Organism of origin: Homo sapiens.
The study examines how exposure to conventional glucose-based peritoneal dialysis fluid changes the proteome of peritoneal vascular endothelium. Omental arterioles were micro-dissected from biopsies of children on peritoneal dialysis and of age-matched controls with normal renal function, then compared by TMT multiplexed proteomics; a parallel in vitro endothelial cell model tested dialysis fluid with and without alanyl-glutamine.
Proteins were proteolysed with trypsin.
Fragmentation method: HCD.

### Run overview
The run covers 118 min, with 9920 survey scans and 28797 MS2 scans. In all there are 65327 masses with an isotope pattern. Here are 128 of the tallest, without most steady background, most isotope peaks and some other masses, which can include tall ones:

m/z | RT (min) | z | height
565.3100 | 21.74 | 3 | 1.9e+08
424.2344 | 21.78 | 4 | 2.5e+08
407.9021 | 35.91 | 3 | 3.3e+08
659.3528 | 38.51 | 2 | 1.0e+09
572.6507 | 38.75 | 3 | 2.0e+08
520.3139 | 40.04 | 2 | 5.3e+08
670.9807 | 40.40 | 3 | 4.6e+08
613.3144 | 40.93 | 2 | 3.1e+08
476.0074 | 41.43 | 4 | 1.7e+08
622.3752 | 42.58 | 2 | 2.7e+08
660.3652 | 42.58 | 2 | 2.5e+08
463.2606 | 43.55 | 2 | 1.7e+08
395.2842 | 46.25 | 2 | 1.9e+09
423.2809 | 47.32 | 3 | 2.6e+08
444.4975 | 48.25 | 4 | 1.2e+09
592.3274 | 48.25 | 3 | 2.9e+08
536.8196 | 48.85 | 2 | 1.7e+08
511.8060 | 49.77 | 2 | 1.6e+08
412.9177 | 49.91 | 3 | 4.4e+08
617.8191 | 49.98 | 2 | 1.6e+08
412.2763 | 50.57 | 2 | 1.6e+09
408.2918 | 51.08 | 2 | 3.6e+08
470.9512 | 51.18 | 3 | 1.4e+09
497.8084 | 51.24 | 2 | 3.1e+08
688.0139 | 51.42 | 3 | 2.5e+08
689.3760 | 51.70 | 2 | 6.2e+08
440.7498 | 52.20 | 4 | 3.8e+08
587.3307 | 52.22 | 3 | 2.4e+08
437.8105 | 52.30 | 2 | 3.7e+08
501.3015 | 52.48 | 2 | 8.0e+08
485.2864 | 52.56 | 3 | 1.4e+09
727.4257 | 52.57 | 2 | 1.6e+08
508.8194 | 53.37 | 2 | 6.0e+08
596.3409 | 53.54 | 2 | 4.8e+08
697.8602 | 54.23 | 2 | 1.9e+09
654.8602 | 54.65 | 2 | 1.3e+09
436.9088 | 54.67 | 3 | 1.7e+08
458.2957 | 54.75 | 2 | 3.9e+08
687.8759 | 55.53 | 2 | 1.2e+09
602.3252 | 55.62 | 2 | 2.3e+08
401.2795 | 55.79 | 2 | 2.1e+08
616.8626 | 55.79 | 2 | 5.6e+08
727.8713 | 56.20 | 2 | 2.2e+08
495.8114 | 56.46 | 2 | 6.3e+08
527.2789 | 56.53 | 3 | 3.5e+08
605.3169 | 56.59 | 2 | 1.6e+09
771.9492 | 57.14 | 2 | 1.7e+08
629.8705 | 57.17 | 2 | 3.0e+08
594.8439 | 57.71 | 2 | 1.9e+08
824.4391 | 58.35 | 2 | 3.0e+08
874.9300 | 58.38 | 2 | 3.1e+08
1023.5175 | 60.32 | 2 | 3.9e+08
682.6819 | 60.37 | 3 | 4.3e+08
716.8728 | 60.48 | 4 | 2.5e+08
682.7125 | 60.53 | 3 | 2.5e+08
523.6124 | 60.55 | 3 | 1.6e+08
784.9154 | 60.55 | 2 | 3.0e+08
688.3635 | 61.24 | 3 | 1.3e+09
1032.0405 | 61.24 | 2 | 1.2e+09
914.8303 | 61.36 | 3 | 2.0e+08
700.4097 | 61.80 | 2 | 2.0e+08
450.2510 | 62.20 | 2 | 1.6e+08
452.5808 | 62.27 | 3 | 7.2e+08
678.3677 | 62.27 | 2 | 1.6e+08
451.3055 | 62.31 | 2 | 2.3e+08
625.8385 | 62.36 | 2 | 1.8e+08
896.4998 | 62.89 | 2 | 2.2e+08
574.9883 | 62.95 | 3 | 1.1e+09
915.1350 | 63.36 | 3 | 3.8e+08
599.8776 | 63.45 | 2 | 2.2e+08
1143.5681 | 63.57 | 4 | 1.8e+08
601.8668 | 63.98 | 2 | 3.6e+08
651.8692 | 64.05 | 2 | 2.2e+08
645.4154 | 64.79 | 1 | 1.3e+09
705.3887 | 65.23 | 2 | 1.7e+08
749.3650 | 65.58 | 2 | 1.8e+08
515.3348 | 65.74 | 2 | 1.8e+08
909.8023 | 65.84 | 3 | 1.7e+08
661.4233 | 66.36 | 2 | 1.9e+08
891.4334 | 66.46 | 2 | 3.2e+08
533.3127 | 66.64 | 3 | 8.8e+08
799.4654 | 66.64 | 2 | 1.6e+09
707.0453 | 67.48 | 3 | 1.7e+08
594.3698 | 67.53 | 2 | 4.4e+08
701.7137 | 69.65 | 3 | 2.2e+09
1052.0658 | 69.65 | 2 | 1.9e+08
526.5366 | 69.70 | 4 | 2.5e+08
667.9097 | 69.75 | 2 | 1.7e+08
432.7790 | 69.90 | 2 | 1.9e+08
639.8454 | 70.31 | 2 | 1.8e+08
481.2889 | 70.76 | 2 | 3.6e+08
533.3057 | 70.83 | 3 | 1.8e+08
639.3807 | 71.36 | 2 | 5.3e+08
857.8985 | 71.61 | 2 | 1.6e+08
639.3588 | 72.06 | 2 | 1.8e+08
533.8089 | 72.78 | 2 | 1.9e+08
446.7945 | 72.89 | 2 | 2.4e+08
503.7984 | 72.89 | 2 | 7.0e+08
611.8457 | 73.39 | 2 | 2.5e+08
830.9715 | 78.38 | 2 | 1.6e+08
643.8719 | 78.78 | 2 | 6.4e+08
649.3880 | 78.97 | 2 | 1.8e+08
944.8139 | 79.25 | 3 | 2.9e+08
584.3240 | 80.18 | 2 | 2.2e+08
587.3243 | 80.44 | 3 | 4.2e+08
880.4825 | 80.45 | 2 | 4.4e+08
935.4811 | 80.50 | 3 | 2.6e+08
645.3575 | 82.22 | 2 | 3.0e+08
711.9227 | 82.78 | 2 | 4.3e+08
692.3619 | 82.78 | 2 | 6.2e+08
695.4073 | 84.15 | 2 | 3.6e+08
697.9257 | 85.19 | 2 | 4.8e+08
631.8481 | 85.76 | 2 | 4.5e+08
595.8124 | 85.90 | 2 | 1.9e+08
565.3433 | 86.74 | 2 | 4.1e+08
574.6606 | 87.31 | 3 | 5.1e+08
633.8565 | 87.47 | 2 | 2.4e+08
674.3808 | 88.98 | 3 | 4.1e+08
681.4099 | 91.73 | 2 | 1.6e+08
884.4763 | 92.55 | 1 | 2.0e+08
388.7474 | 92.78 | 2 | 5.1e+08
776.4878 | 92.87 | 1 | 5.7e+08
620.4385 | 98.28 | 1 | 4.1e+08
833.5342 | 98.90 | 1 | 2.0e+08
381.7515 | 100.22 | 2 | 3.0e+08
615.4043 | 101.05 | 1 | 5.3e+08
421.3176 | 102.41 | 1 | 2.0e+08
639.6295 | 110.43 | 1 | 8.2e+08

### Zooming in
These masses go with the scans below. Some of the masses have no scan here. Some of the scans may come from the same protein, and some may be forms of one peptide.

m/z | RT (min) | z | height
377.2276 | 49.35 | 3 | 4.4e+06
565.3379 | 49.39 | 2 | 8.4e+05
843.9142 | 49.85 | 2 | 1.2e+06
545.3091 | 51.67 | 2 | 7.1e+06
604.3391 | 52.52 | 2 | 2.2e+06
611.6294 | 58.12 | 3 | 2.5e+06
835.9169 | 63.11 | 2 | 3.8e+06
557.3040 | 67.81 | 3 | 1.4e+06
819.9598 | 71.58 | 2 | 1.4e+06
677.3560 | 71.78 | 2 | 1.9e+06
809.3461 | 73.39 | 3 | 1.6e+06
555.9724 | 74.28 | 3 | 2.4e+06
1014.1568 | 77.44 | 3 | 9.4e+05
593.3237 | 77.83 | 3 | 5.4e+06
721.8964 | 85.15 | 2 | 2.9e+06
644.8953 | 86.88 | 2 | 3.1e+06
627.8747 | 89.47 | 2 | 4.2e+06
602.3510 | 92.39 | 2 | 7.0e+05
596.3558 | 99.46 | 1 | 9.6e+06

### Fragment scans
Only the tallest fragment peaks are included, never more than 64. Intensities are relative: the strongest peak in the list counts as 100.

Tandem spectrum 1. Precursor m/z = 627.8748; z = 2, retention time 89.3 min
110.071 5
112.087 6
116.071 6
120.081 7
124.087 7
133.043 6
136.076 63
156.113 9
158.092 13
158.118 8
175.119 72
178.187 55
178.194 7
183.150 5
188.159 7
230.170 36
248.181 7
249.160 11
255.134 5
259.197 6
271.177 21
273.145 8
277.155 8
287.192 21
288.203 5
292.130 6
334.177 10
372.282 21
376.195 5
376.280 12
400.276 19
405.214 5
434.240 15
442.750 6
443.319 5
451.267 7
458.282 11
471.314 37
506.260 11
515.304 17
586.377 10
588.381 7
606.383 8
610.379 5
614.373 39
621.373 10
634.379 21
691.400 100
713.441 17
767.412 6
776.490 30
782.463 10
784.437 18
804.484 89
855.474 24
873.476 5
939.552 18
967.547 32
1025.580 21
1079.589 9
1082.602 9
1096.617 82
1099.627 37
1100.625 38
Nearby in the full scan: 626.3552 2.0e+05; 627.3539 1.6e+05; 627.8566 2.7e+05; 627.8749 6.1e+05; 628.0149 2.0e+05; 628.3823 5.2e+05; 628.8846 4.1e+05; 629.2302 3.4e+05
Rank 1: (tmt)-GLAYGLYLR
Confidence: 0.99
Protein: PITH domain-containing protein 1 (PITHD1, Q9GZP4)
Ion assignments: 112.087 -> Imm-R-NH3, 136.076 -> Imm-Y, 158.092 -> y_1-NH3, 175.119 -> y_1, 230.170 -> tag ion, 249.160 -> internal-LY-CO, 259.197 -> a_1, 271.177 -> y_2-NH3, 277.155 -> internal-LY, 287.192 -> b_1, 288.203 -> y_2, 292.130 -> internal-AYG, 334.177 -> internal-YGL, 372.282 -> a_2, 400.276 -> b_2, 405.214 -> internal-LAYG, 434.240 -> y_3-NH3, 443.319 -> a_3, 451.267 -> y_3, 471.314 -> b_3, 606.383 -> a_4, 621.373 -> y_5, 634.379 -> b_4, 691.400 -> b_5, 767.412 -> y_6-NH3, 776.490 -> a_6, 784.437 -> y_6, 804.484 -> b_6, 855.474 -> y_7, 939.552 -> a_7, 967.547 -> b_7

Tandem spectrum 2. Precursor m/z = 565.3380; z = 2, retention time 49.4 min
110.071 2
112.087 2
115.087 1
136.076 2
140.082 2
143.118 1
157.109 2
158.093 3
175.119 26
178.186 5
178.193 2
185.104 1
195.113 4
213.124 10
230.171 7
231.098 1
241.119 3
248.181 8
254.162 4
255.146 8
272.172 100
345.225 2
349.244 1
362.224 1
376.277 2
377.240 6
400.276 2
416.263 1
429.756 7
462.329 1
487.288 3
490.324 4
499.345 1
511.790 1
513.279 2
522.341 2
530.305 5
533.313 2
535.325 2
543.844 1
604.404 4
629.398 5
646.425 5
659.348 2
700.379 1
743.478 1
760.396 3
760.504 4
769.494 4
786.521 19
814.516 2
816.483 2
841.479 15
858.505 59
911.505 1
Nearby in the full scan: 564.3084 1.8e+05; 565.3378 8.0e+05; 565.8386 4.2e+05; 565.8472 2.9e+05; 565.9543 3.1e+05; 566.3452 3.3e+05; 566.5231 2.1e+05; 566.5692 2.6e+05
Rank 1: (tmt)-FIRPDPR
Confidence: 0.95
Protein: FAS-associated factor 2 (FAF2, Q96CS3)
Ion assignments: 112.087 -> Imm-R-NH3, 157.109 -> y_1-H2O, 158.093 -> y_1-NH3, 175.119 -> y_1, 230.171 -> tag ion, 254.162 -> y_2-H2O, 255.146 -> y_2-NH3, 272.172 -> y_2, 349.244 -> a_1, 377.240 -> b_1, 429.756 -> b_5++, 462.329 -> a_2, 490.324 -> b_2, 629.398 -> b_3-NH3, 646.425 -> b_3, 743.478 -> b_4, 841.479 -> b_5-NH3, 858.505 -> b_5

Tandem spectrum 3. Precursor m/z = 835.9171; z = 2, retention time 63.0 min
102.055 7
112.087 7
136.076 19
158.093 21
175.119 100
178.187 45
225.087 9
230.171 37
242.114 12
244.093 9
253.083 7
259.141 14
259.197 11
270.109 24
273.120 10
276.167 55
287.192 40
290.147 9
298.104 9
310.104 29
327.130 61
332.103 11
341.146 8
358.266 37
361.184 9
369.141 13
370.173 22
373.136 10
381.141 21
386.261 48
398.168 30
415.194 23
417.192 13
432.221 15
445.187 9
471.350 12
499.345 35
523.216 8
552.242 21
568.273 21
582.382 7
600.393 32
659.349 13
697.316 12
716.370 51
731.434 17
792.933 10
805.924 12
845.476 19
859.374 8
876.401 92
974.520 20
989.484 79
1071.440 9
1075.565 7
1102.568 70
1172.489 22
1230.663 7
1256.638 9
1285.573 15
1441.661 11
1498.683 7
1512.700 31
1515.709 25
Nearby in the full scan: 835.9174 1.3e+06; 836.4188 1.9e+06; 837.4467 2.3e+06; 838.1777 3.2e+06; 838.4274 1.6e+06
Rank 1: (tmt)-GVITMNEEYETR
Confidence: 0.99
Protein: Phosphatidylglycerophosphatase and protein-tyrosine phosphatase 1 (PTPMT1, Q8WUK0)
Ion assignments: 102.055 -> Imm-E, 112.087 -> Imm-R-NH3, 136.076 -> Imm-Y, 158.093 -> y_1-NH3, 175.119 -> y_1, 230.171 -> tag ion, 259.141 -> y_2-NH3, 259.197 -> a_1, 276.167 -> y_2, 287.192 -> b_1, 358.266 -> a_2, 373.136 -> internal-NEE, 386.261 -> b_2, 471.350 -> a_3, 499.345 -> b_3, 568.273 -> y_4, 582.382 -> b_4-H2O, 600.393 -> b_4, 697.316 -> y_5, 731.434 -> b_5, 845.476 -> b_6, 974.520 -> b_7, 1071.440 -> y_8, 1172.489 -> y_9, 1285.573 -> y_10

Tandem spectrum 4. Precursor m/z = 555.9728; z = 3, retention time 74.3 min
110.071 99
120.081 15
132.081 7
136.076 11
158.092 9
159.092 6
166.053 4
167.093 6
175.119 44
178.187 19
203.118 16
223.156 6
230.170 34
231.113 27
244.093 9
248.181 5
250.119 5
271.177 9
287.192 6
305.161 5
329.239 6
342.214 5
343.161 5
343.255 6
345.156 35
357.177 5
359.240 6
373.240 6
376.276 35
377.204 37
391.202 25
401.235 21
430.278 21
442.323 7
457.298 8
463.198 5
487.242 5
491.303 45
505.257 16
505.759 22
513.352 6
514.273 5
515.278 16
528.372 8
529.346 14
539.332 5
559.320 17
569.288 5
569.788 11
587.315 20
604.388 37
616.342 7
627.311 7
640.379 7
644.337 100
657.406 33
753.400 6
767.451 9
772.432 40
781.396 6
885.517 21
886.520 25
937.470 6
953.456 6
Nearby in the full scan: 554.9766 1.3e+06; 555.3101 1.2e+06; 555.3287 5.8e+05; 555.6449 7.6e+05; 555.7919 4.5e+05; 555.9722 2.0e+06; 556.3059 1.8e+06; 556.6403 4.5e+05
Rank 1: (tmt)-GNWGHLDQVAALR
Confidence: 0.99
Protein: Liver carboxylesterase 1 (CES1, P23141)
Ion assignments: 110.071 -> Imm-H, 158.092 -> y_1-NH3, 159.092 -> Imm-W, 175.119 -> y_1, 230.170 -> tag ion, 244.093 -> internal-DQ, 271.177 -> y_2-NH3, 287.192 -> b_1, 342.214 -> y_3-NH3, 343.161 -> internal-DQV, 357.177 -> internal-LDQ, 359.240 -> y_3, 373.240 -> a_2, 391.202 -> b_5++, 401.235 -> b_2, 430.278 -> y_4, 505.257 -> b_7++, 529.346 -> y_5, 559.320 -> a_3, 569.288 -> b_8++, 587.315 -> b_3, 616.342 -> a_4, 627.311 -> b_4-NH3, 640.379 -> y_6-NH3, 644.337 -> b_4, 657.406 -> y_6, 753.400 -> a_5, 772.432 -> y_7, 781.396 -> b_5, 885.517 -> y_8

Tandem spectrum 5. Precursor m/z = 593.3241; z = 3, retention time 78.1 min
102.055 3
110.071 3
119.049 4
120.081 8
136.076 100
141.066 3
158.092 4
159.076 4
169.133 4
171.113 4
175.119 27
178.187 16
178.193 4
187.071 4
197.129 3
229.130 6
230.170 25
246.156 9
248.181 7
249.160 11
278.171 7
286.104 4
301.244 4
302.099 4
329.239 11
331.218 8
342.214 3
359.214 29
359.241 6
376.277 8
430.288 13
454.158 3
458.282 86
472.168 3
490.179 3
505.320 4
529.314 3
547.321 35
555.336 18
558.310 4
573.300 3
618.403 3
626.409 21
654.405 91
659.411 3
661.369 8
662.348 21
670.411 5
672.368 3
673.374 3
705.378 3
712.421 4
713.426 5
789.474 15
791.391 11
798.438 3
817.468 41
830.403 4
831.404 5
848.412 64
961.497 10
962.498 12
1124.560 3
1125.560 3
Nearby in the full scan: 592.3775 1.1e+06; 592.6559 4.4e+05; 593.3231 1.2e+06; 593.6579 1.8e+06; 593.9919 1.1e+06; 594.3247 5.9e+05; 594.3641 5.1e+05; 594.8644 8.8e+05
Rank 1: (tmt)-EVPVYIGEDSTIAR
Confidence: 0.99
Protein: Synemin (SYNM, O15061)
Ion assignments: 102.055 -> Imm-E, 136.076 -> Imm-Y, 158.092 -> y_1-NH3, 159.076 -> internal-GE-CO, 169.133 -> internal-VP-CO, 171.113 -> internal-IG, 175.119 -> y_1, 187.071 -> internal-GE, 197.129 -> internal-VP, 229.130 -> y_2-NH3, 230.170 -> tag ion, 246.156 -> y_2, 302.099 -> internal-GED, 331.218 -> a_1, 342.214 -> y_3-NH3, 359.214 -> b_1, 359.241 -> y_3, 430.288 -> a_2, 458.282 -> b_2, 529.314 -> y_5-H2O, 547.321 -> y_5, 555.336 -> b_3, 626.409 -> a_4, 654.405 -> b_4, 662.348 -> y_6, 789.474 -> a_5, 791.391 -> y_7, 817.468 -> b_5, 830.403 -> y_8-H2O, 848.412 -> y_8, 961.497 -> y_9, 1124.560 -> y_10, 1125.560 -> y_10 iso1

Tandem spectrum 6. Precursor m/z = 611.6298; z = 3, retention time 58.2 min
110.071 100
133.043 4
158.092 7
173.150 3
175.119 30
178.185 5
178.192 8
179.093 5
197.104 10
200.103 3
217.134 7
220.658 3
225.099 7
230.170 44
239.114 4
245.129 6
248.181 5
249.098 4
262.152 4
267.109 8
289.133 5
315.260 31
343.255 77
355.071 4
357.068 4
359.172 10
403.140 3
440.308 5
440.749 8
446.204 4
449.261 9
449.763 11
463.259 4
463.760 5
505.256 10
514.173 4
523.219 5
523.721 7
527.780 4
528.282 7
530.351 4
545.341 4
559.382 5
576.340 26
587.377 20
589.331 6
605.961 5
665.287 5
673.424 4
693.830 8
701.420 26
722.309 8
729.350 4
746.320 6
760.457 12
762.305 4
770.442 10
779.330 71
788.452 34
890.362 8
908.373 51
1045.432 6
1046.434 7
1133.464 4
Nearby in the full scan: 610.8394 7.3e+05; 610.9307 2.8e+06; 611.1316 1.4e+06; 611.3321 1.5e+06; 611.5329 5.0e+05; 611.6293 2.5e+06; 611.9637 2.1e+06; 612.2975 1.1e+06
Rank 1: (tmt)-IPFNSHEGGC(cam)GAAMR
Confidence: 0.99
Protein: ADP-ribosylhydrolase ARH1 (ADPRH, P54922)
Ion assignments: 110.071 -> Imm-H, 133.043 -> Imm-C(cam), 158.092 -> y_1-NH3, 175.119 -> y_1, 197.104 -> internal-SH-CO, 200.103 -> internal-GAA, 217.134 -> internal-PF-CO, 225.099 -> internal-SH, 230.170 -> tag ion, 239.114 -> internal-HE-CO, 245.129 -> internal-PF, 249.098 -> internal-HE-H2O, 267.109 -> internal-HE, 289.133 -> y_2-NH3, 315.260 -> a_1, 343.255 -> b_1, 359.172 -> internal-PFN, 440.308 -> b_2, 446.204 -> internal-PFNS, 463.259 -> b_6++, 463.760 -> b_6++ iso1, 505.256 -> y_5, 523.219 -> y_10++, 527.780 -> b_7++, 559.382 -> a_3, 587.377 -> b_3, 665.287 -> y_6, 673.424 -> a_4, 701.420 -> b_4, 722.309 -> y_7, 760.457 -> a_5, 762.305 -> y_8-NH3, 770.442 -> b_5-H2O, 779.330 -> y_8, 788.452 -> b_5, 890.362 -> y_9-H2O, 908.373 -> y_9, 1045.432 -> y_10, 1046.434 -> y_10 iso1

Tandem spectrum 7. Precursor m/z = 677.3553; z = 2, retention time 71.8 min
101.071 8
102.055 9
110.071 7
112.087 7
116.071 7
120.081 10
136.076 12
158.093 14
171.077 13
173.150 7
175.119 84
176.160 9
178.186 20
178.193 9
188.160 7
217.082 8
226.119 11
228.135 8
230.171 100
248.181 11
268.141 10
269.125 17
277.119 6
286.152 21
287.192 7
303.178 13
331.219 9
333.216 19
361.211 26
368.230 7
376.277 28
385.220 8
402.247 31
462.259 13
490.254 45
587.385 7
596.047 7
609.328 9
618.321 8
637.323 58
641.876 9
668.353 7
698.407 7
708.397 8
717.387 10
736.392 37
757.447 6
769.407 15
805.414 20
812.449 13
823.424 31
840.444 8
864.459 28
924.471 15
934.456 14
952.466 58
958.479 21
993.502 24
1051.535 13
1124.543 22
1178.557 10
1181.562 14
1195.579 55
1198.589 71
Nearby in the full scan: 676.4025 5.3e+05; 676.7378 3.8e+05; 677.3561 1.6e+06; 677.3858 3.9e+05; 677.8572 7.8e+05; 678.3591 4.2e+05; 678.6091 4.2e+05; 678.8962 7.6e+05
Rank 1: (tmt)-MEFVSEVQR
Confidence: 0.99
Protein: Small ribosomal subunit protein mS26 (MRPS26, Q9BYN8)
Ion assignments: 101.071 -> Imm-Q, 102.055 -> Imm-E, 112.087 -> Imm-R-NH3, 120.081 -> Imm-F, 158.093 -> y_1-NH3, 175.119 -> y_1, 217.082 -> internal-SE, 228.135 -> internal-VQ, 230.171 -> tag ion, 277.119 -> internal-EF, 286.152 -> y_2-NH3, 303.178 -> y_2, 333.216 -> a_1, 361.211 -> b_1, 385.220 -> y_3-NH3, 402.247 -> y_3, 462.259 -> a_2, 490.254 -> b_2, 609.328 -> a_3, 618.321 -> y_5, 637.323 -> b_3, 668.353 -> p-H2O++, 708.397 -> a_4, 717.387 -> y_6, 736.392 -> b_4, 805.414 -> b_5-H2O, 823.424 -> b_5, 864.459 -> y_7, 924.471 -> a_6, 934.456 -> b_6-H2O, 952.466 -> b_6, 993.502 -> y_8, 1051.535 -> b_7

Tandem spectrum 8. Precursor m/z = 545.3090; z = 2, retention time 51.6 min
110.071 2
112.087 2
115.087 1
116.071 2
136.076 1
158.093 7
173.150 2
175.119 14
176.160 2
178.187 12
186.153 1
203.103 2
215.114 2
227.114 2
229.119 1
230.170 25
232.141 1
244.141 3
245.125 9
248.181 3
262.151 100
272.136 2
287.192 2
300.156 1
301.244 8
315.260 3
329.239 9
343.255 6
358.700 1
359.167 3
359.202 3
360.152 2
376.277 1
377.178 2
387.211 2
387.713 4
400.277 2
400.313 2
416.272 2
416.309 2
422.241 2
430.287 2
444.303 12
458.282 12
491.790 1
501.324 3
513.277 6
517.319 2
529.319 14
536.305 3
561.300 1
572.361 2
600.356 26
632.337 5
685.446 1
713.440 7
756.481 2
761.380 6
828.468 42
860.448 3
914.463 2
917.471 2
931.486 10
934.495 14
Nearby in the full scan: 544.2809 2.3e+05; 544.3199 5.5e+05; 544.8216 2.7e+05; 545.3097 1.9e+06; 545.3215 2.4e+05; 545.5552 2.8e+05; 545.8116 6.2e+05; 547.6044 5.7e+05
Rank 1: (tmt)-VEAALDSR
Confidence: 0.99
Protein: Small ribosomal subunit protein mS26 (MRPS26, Q9BYN8)
Ion assignments: 112.087 -> Imm-R-NH3, 158.093 -> y_1-NH3, 175.119 -> y_1, 229.119 -> internal-LD, 230.170 -> tag ion, 244.141 -> y_2-H2O, 245.125 -> y_2-NH3, 262.151 -> y_2, 300.156 -> internal-ALD, 301.244 -> a_1, 329.239 -> b_1, 359.167 -> y_3-H2O, 360.152 -> y_3-NH3, 377.178 -> y_3, 430.287 -> a_2, 458.282 -> b_2, 501.324 -> a_3, 529.319 -> b_3, 536.305 -> p-H2O++, 561.300 -> y_5, 572.361 -> a_4, 600.356 -> b_4, 632.337 -> y_6, 685.446 -> a_5, 713.440 -> b_5, 761.380 -> y_7, 828.468 -> b_6

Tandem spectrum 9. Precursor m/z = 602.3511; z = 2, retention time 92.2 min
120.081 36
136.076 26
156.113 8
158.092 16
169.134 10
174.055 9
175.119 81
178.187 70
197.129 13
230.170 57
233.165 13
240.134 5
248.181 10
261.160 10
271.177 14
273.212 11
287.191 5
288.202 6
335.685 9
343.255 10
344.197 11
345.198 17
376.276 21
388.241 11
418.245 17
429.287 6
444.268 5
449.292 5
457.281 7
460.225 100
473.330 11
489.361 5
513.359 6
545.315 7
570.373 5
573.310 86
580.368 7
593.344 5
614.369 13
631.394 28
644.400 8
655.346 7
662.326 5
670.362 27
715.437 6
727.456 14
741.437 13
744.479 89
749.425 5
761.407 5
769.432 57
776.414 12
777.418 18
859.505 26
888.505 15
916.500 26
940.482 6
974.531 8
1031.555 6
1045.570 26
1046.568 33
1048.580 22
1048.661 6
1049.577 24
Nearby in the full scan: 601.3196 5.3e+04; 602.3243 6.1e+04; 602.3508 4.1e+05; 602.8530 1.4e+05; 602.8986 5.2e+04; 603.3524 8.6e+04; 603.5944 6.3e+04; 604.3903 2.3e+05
Rank 1: (tmt)-DDIPVFLR
Confidence: 0.99
Protein: Ataxin-10 (ATXN10, Q9UBB4)
Ion assignments: 120.081 -> Imm-F, 158.092 -> y_1-NH3, 169.134 -> internal-PV-CO, 175.119 -> y_1, 197.129 -> internal-PV, 230.170 -> tag ion, 233.165 -> internal-FL-CO, 261.160 -> internal-FL, 271.177 -> y_2-NH3, 288.202 -> y_2, 344.197 -> internal-PVF, 345.198 -> b_1, 418.245 -> y_3-NH3, 457.281 -> internal-IPVF, 460.225 -> b_2, 545.315 -> a_3, 573.310 -> b_3, 593.344 -> p-H2O++, 614.369 -> y_5-NH3, 631.394 -> y_5, 670.362 -> b_4, 727.456 -> y_6-NH3, 741.437 -> a_5, 744.479 -> y_6, 769.432 -> b_5, 859.505 -> y_7, 888.505 -> a_6, 916.500 -> b_6

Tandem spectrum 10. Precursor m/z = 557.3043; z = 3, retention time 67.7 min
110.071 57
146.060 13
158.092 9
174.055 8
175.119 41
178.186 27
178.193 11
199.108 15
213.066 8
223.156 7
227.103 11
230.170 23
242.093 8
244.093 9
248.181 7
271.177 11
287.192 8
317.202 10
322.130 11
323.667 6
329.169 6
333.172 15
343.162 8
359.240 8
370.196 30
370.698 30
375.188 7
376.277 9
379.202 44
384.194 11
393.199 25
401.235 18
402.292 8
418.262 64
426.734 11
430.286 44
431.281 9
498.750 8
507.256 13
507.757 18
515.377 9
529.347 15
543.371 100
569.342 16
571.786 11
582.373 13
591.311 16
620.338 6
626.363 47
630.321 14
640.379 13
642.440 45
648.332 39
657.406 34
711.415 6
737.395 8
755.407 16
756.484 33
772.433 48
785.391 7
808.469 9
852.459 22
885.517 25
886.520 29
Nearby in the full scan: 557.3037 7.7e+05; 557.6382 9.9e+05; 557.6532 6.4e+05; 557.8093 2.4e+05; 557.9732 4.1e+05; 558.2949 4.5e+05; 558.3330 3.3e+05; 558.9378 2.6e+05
Against scan 4, the neutral mass is about 3.99 Da heavier. Recurring here: scan 4's b_1, b_2, y_1, y_3, y_5, y_6, y_7 and y_8. Moved by the same mass, divided by the ion's charge: that scan's b_3 to 591.311, b_4 to 648.332, b_5 to 785.391, b_5++ to 393.199, b_7++ to 507.256.
Rank 1: (tmt)-GNW(kyn)GHLDQVAALR
Confidence: 0.90
Protein: Liver carboxylesterase 1 (CES1, P23141)
Ion assignments: 110.071 -> Imm-H, 158.092 -> y_1-NH3, 175.119 -> y_1, 230.170 -> tag ion, 271.177 -> y_2-NH3, 287.192 -> b_1, 343.162 -> internal-DQV, 359.240 -> y_3, 384.194 -> b_5-H2O++, 393.199 -> b_5++, 401.235 -> b_2, 507.256 -> b_7++, 529.347 -> y_5, 591.311 -> b_3, 620.338 -> a_4, 630.321 -> b_4-H2O, 640.379 -> y_6-NH3, 648.332 -> b_4, 657.406 -> y_6, 755.407 -> y_7-NH3, 772.433 -> y_7, 785.391 -> b_5, 885.517 -> y_8

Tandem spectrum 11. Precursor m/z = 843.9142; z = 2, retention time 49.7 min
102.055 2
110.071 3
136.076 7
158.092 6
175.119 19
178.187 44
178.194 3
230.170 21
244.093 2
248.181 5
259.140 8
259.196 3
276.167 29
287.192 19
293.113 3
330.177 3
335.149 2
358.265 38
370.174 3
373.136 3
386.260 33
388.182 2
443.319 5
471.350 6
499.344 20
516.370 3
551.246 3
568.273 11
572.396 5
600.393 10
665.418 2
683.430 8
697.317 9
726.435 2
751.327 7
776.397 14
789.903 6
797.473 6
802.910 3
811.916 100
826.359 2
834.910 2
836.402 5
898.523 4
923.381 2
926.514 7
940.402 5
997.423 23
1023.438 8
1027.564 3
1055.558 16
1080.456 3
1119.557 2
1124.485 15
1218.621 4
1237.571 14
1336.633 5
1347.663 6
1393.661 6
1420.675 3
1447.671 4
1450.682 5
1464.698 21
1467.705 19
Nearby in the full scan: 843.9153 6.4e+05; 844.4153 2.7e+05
Compared with scan 3, this peptide measures about 15.99 Da heavier. The peaks in common include scan 3's b_1, b_2, b_3, b_4, y_1, y_2, y_4 and y_5.
Rank 1: (tmt)-GVITM(ox)NEEYETR
Confidence: 0.99
Protein: Phosphatidylglycerophosphatase and protein-tyrosine phosphatase 1 (PTPMT1, Q8WUK0)
Ion assignments: 102.055 -> Imm-E, 136.076 -> Imm-Y, 158.092 -> y_1-NH3, 175.119 -> y_1, 230.170 -> tag ion, 259.140 -> y_2-NH3, 259.196 -> a_1, 276.167 -> y_2, 287.192 -> b_1, 358.265 -> a_2, 373.136 -> internal-NEE, 386.260 -> b_2, 388.182 -> y_3-NH3, 471.350 -> a_3, 499.344 -> b_3, 551.246 -> y_4-NH3, 568.273 -> y_4, 572.396 -> a_4, 600.393 -> b_4, 683.430 -> b_5-CH4SO, 697.317 -> y_5, 797.473 -> b_6-CH4SO, 811.916 -> p-CH4SO++, 826.359 -> y_6, 834.910 -> p-H2O++, 923.381 -> y_7-NH3, 926.514 -> b_7-CH4SO, 940.402 -> y_7, 1023.438 -> y_8-CH4SO, 1055.558 -> b_8-CH4SO, 1119.557 -> b_8, 1124.485 -> y_9-CH4SO, 1218.621 -> b_9-CH4SO, 1237.571 -> y_10-CH4SO, 1336.633 -> y_11-CH4SO, 1347.663 -> b_10-CH4SO, 1393.661 -> b_10-H2O

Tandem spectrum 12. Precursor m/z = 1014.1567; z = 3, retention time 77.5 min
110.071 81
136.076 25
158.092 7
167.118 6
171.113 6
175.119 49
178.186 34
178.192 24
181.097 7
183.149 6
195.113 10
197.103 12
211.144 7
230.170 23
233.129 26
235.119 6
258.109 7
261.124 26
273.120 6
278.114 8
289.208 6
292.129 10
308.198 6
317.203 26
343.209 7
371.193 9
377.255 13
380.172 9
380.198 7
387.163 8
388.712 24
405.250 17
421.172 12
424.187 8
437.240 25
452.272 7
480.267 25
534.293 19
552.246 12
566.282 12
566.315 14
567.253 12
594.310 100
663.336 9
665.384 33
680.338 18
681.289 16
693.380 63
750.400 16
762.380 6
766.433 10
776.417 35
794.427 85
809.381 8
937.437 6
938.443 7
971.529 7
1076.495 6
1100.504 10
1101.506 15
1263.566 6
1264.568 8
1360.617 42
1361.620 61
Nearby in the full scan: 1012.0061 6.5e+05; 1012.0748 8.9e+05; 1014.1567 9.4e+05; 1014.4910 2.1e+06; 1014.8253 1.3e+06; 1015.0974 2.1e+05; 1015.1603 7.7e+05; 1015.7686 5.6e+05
Rank 1: (tmt)-SYNVTPPPIEESHPYYQEIYNDR
Confidence: 0.99
Protein: Bisphosphoglycerate mutase (BPGM, P07738)
Ion assignments: 110.071 -> Imm-H, 136.076 -> Imm-Y, 158.092 -> y_1-NH3, 167.118 -> internal-PP-CO, 175.119 -> y_1, 183.149 -> internal-PI-CO, 195.113 -> internal-PP, 211.144 -> internal-PI, 230.170 -> tag ion, 233.129 -> internal-PY-CO, 235.119 -> internal-HP, 258.109 -> internal-QE, 261.124 -> internal-PY, 273.120 -> y_2-NH3, 278.114 -> internal-YN, 289.208 -> a_1, 292.129 -> internal-YQ, 308.198 -> internal-PPI, 317.203 -> b_1, 371.193 -> internal-QEI, 387.163 -> y_3-NH3, 405.250 -> internal-PPPI, 421.172 -> internal-YQE, 424.187 -> internal-PYY, 437.240 -> internal-PPIE, 452.272 -> a_2, 480.267 -> b_2, 534.293 -> internal-PPPIE, 552.246 -> internal-PYYQ, 566.282 -> internal-PPIEE, 566.315 -> a_3, 567.253 -> y_4, 594.310 -> b_3, 663.336 -> internal-PPPIEE, 665.384 -> a_4, 680.338 -> y_5, 681.289 -> internal-PYYQE, 693.380 -> b_4, 766.433 -> a_5, 776.417 -> b_5-H2O, 794.427 -> b_5, 809.381 -> y_6, 937.437 -> y_7, 1100.504 -> y_8, 1263.566 -> y_9, 1264.568 -> y_9 iso1, 1360.617 -> y_10, 1361.620 -> y_10 iso1

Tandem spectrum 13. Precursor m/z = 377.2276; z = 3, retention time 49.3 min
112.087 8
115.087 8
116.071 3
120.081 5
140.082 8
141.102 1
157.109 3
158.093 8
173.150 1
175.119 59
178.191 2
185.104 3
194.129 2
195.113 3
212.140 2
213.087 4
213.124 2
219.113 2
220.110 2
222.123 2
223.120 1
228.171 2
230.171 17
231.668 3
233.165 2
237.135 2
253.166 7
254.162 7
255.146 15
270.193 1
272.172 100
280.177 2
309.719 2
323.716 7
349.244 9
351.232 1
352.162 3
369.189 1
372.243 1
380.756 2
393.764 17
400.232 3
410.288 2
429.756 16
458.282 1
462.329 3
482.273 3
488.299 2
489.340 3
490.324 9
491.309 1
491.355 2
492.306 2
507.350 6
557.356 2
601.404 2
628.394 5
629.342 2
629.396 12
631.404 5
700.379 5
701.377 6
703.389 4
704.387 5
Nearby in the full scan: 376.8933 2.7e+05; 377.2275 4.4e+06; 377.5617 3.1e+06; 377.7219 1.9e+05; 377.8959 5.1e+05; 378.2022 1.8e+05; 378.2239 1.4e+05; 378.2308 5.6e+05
The same neutral mass as scan 2, in a different charge state and at about the same time. Shared peaks include that scan's b_2, b_5++, y_1 and y_2.
Rank 1: (tmt)-FIRPDPR
Confidence: 0.95
Protein: FAS-associated factor 2 (FAF2, Q96CS3)
Ion assignments: 112.087 -> Imm-R-NH3, 120.081 -> Imm-F, 157.109 -> y_1-H2O, 158.093 -> y_1-NH3, 175.119 -> y_1, 213.087 -> internal-PD, 230.171 -> tag ion, 254.162 -> y_2-H2O, 255.146 -> y_2-NH3, 270.193 -> internal-IR, 272.172 -> y_2, 323.716 -> b_3++, 349.244 -> a_1, 369.189 -> y_3-H2O, 372.243 -> b_4++, 429.756 -> b_5++, 462.329 -> a_2, 482.273 -> internal-IRPD, 490.324 -> b_2, 629.396 -> b_3-NH3

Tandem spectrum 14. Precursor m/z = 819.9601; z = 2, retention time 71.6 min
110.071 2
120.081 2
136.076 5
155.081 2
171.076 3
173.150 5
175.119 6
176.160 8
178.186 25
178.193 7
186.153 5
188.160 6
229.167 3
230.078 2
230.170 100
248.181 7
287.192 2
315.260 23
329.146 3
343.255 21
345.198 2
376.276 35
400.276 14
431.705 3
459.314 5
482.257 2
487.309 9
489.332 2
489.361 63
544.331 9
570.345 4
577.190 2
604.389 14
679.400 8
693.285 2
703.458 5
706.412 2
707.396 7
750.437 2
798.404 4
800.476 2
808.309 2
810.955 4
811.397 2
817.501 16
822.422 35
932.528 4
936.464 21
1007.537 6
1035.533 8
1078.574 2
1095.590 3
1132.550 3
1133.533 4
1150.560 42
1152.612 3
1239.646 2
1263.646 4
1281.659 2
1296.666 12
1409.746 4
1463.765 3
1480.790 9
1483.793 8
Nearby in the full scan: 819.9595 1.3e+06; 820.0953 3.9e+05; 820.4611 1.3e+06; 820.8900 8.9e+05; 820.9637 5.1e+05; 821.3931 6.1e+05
Rank 1: (tmt)-IGSGYDNVDIK(tmt)
Confidence: 0.99
Protein: C-terminal-binding protein 2 (CTBP2, P56545)
Ion assignments: 136.076 -> Imm-Y, 230.078 -> internal-DN, 230.170 -> tag ion, 315.260 -> a_1, 329.146 -> internal-DNV, 343.255 -> b_1, 376.276 -> y_1, 400.276 -> b_2, 459.314 -> a_3, 487.309 -> b_3, 489.361 -> y_2, 544.331 -> b_4, 604.389 -> y_3, 679.400 -> a_5, 703.458 -> y_4, 707.396 -> b_5, 800.476 -> y_5-NH3, 810.955 -> p-H2O++, 817.501 -> y_5, 822.422 -> b_6, 932.528 -> y_6, 936.464 -> b_7, 1007.537 -> a_8, 1035.533 -> b_8, 1078.574 -> y_7-NH3, 1095.590 -> y_7, 1132.550 -> b_9-H2O, 1133.533 -> b_9-NH3, 1150.560 -> b_9, 1152.612 -> y_8, 1239.646 -> y_9, 1263.646 -> b_10, 1296.666 -> y_10

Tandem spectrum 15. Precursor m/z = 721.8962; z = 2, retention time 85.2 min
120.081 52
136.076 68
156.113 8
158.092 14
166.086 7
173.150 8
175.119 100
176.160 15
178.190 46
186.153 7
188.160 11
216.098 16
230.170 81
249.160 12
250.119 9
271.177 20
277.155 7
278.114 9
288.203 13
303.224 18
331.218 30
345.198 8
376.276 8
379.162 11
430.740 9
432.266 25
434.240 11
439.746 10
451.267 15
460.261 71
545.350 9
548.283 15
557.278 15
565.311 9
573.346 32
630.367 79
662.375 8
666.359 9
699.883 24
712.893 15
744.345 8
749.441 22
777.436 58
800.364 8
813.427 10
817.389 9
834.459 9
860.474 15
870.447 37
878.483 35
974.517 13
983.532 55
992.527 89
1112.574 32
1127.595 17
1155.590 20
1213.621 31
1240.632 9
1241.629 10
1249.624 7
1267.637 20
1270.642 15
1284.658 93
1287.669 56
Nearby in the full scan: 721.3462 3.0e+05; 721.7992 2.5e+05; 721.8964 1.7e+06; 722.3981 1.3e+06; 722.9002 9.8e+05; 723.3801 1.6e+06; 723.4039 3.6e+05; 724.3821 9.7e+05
Rank 1: (tmt)-TELGFTNYIR
Confidence: 0.99
Protein: Protein disulfide-isomerase A5 (PDIA5, Q14554)
Ion assignments: 120.081 -> Imm-F, 136.076 -> Imm-Y, 158.092 -> y_1-NH3, 175.119 -> y_1, 216.098 -> internal-TN, 230.170 -> tag ion, 249.160 -> internal-YI-CO, 250.119 -> internal-NY-CO, 271.177 -> y_2-NH3, 277.155 -> internal-YI, 278.114 -> internal-NY, 288.203 -> y_2, 303.224 -> a_1, 331.218 -> b_1, 379.162 -> internal-TNY, 432.266 -> a_2, 434.240 -> y_3-NH3, 451.267 -> y_3, 460.261 -> b_2, 545.350 -> a_3, 548.283 -> y_4-NH3, 565.311 -> y_4, 573.346 -> b_3, 630.367 -> b_4, 666.359 -> y_5, 712.893 -> p-H2O++, 749.441 -> a_5, 777.436 -> b_5, 813.427 -> y_6, 860.474 -> b_6-H2O, 870.447 -> y_7, 878.483 -> b_6, 974.517 -> b_7-H2O, 983.532 -> y_8, 992.527 -> b_7, 1112.574 -> y_9, 1127.595 -> a_8, 1155.590 -> b_8

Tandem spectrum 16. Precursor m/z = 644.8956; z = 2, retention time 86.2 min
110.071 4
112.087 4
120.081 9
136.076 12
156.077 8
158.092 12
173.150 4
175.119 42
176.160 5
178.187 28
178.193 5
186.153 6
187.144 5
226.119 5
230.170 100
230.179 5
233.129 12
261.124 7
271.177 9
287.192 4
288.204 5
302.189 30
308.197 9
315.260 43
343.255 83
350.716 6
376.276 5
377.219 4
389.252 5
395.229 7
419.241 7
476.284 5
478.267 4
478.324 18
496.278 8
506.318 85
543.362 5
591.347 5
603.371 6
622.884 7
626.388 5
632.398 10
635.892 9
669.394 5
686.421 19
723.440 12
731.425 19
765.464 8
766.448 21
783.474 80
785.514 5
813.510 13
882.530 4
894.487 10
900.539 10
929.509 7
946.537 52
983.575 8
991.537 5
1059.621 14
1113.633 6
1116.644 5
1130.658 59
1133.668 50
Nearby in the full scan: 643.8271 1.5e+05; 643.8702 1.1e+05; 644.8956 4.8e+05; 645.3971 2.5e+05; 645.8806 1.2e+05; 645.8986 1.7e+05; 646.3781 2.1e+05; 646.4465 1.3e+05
Rank 1: (tmt)-LYPPLSTIR
Confidence: 0.99
Protein: NADP-dependent malic enzyme, mitochondrial (ME3, Q16798)
Ion assignments: 112.087 -> Imm-R-NH3, 136.076 -> Imm-Y, 158.092 -> y_1-NH3, 175.119 -> y_1, 230.170 -> tag ion, 233.129 -> internal-YP-CO, 261.124 -> internal-YP, 271.177 -> y_2-NH3, 288.204 -> y_2, 308.197 -> internal-PPL, 315.260 -> a_1, 343.255 -> b_1, 389.252 -> y_3, 395.229 -> internal-PPLS, 476.284 -> y_4, 478.324 -> a_2, 496.278 -> internal-PPLST, 506.318 -> b_2, 603.371 -> b_3, 635.892 -> p-H2O++, 669.394 -> y_6-NH3, 686.421 -> y_6, 765.464 -> y_7-H2O, 766.448 -> y_7-NH3, 783.474 -> y_7, 785.514 -> a_5, 813.510 -> b_5, 882.530 -> b_6-H2O, 900.539 -> b_6, 929.509 -> y_8-NH3, 946.537 -> y_8, 983.575 -> b_7-H2O

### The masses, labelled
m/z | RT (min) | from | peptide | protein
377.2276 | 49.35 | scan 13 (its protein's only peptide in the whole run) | (tmt)-FIRPDPR | FAF2 (rests on one peptide)
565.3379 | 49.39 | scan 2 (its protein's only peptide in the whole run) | (tmt)-FIRPDPR | FAF2 (rests on one peptide)
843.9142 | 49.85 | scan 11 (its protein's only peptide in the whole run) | (tmt)-GVITM(ox)NEEYETR | PTPMT1 (rests on one peptide)
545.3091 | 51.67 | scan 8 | (tmt)-VEAALDSR | MRPS26
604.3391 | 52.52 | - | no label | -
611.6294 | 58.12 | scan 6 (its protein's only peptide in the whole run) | (tmt)-IPFNSHEGGC(cam)GAAMR | ADPRH (rests on one peptide)
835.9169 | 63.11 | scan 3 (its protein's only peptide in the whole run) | (tmt)-GVITMNEEYETR | PTPMT1 (rests on one peptide)
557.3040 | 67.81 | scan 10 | (tmt)-GNW(kyn)GHLDQVAALR | CES1
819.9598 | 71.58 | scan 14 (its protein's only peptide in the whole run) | (tmt)-IGSGYDNVDIK(tmt) | CTBP2 (rests on one peptide)
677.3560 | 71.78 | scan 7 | (tmt)-MEFVSEVQR | MRPS26
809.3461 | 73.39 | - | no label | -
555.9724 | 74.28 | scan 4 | (tmt)-GNWGHLDQVAALR | CES1
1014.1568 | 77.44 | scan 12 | (tmt)-SYNVTPPPIEESHPYYQEIYNDR | BPGM
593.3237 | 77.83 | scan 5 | (tmt)-EVPVYIGEDSTIAR | SYNM
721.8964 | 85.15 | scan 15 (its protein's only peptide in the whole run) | (tmt)-TELGFTNYIR | PDIA5 (rests on one peptide)
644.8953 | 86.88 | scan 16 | (tmt)-LYPPLSTIR | ME3
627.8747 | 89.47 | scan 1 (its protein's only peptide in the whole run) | (tmt)-GLAYGLYLR | PITHD1 (rests on one peptide)
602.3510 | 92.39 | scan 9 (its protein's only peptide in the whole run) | (tmt)-DDIPVFLR | ATXN10 (rests on one peptide)
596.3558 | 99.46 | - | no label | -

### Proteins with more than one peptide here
- Scans 7 and 8: 2 peptides of Small ribosomal subunit protein mS26 (MRPS26, Q9BYN8). These scans cover residues 72-80 and 177-184 of its 205 residues.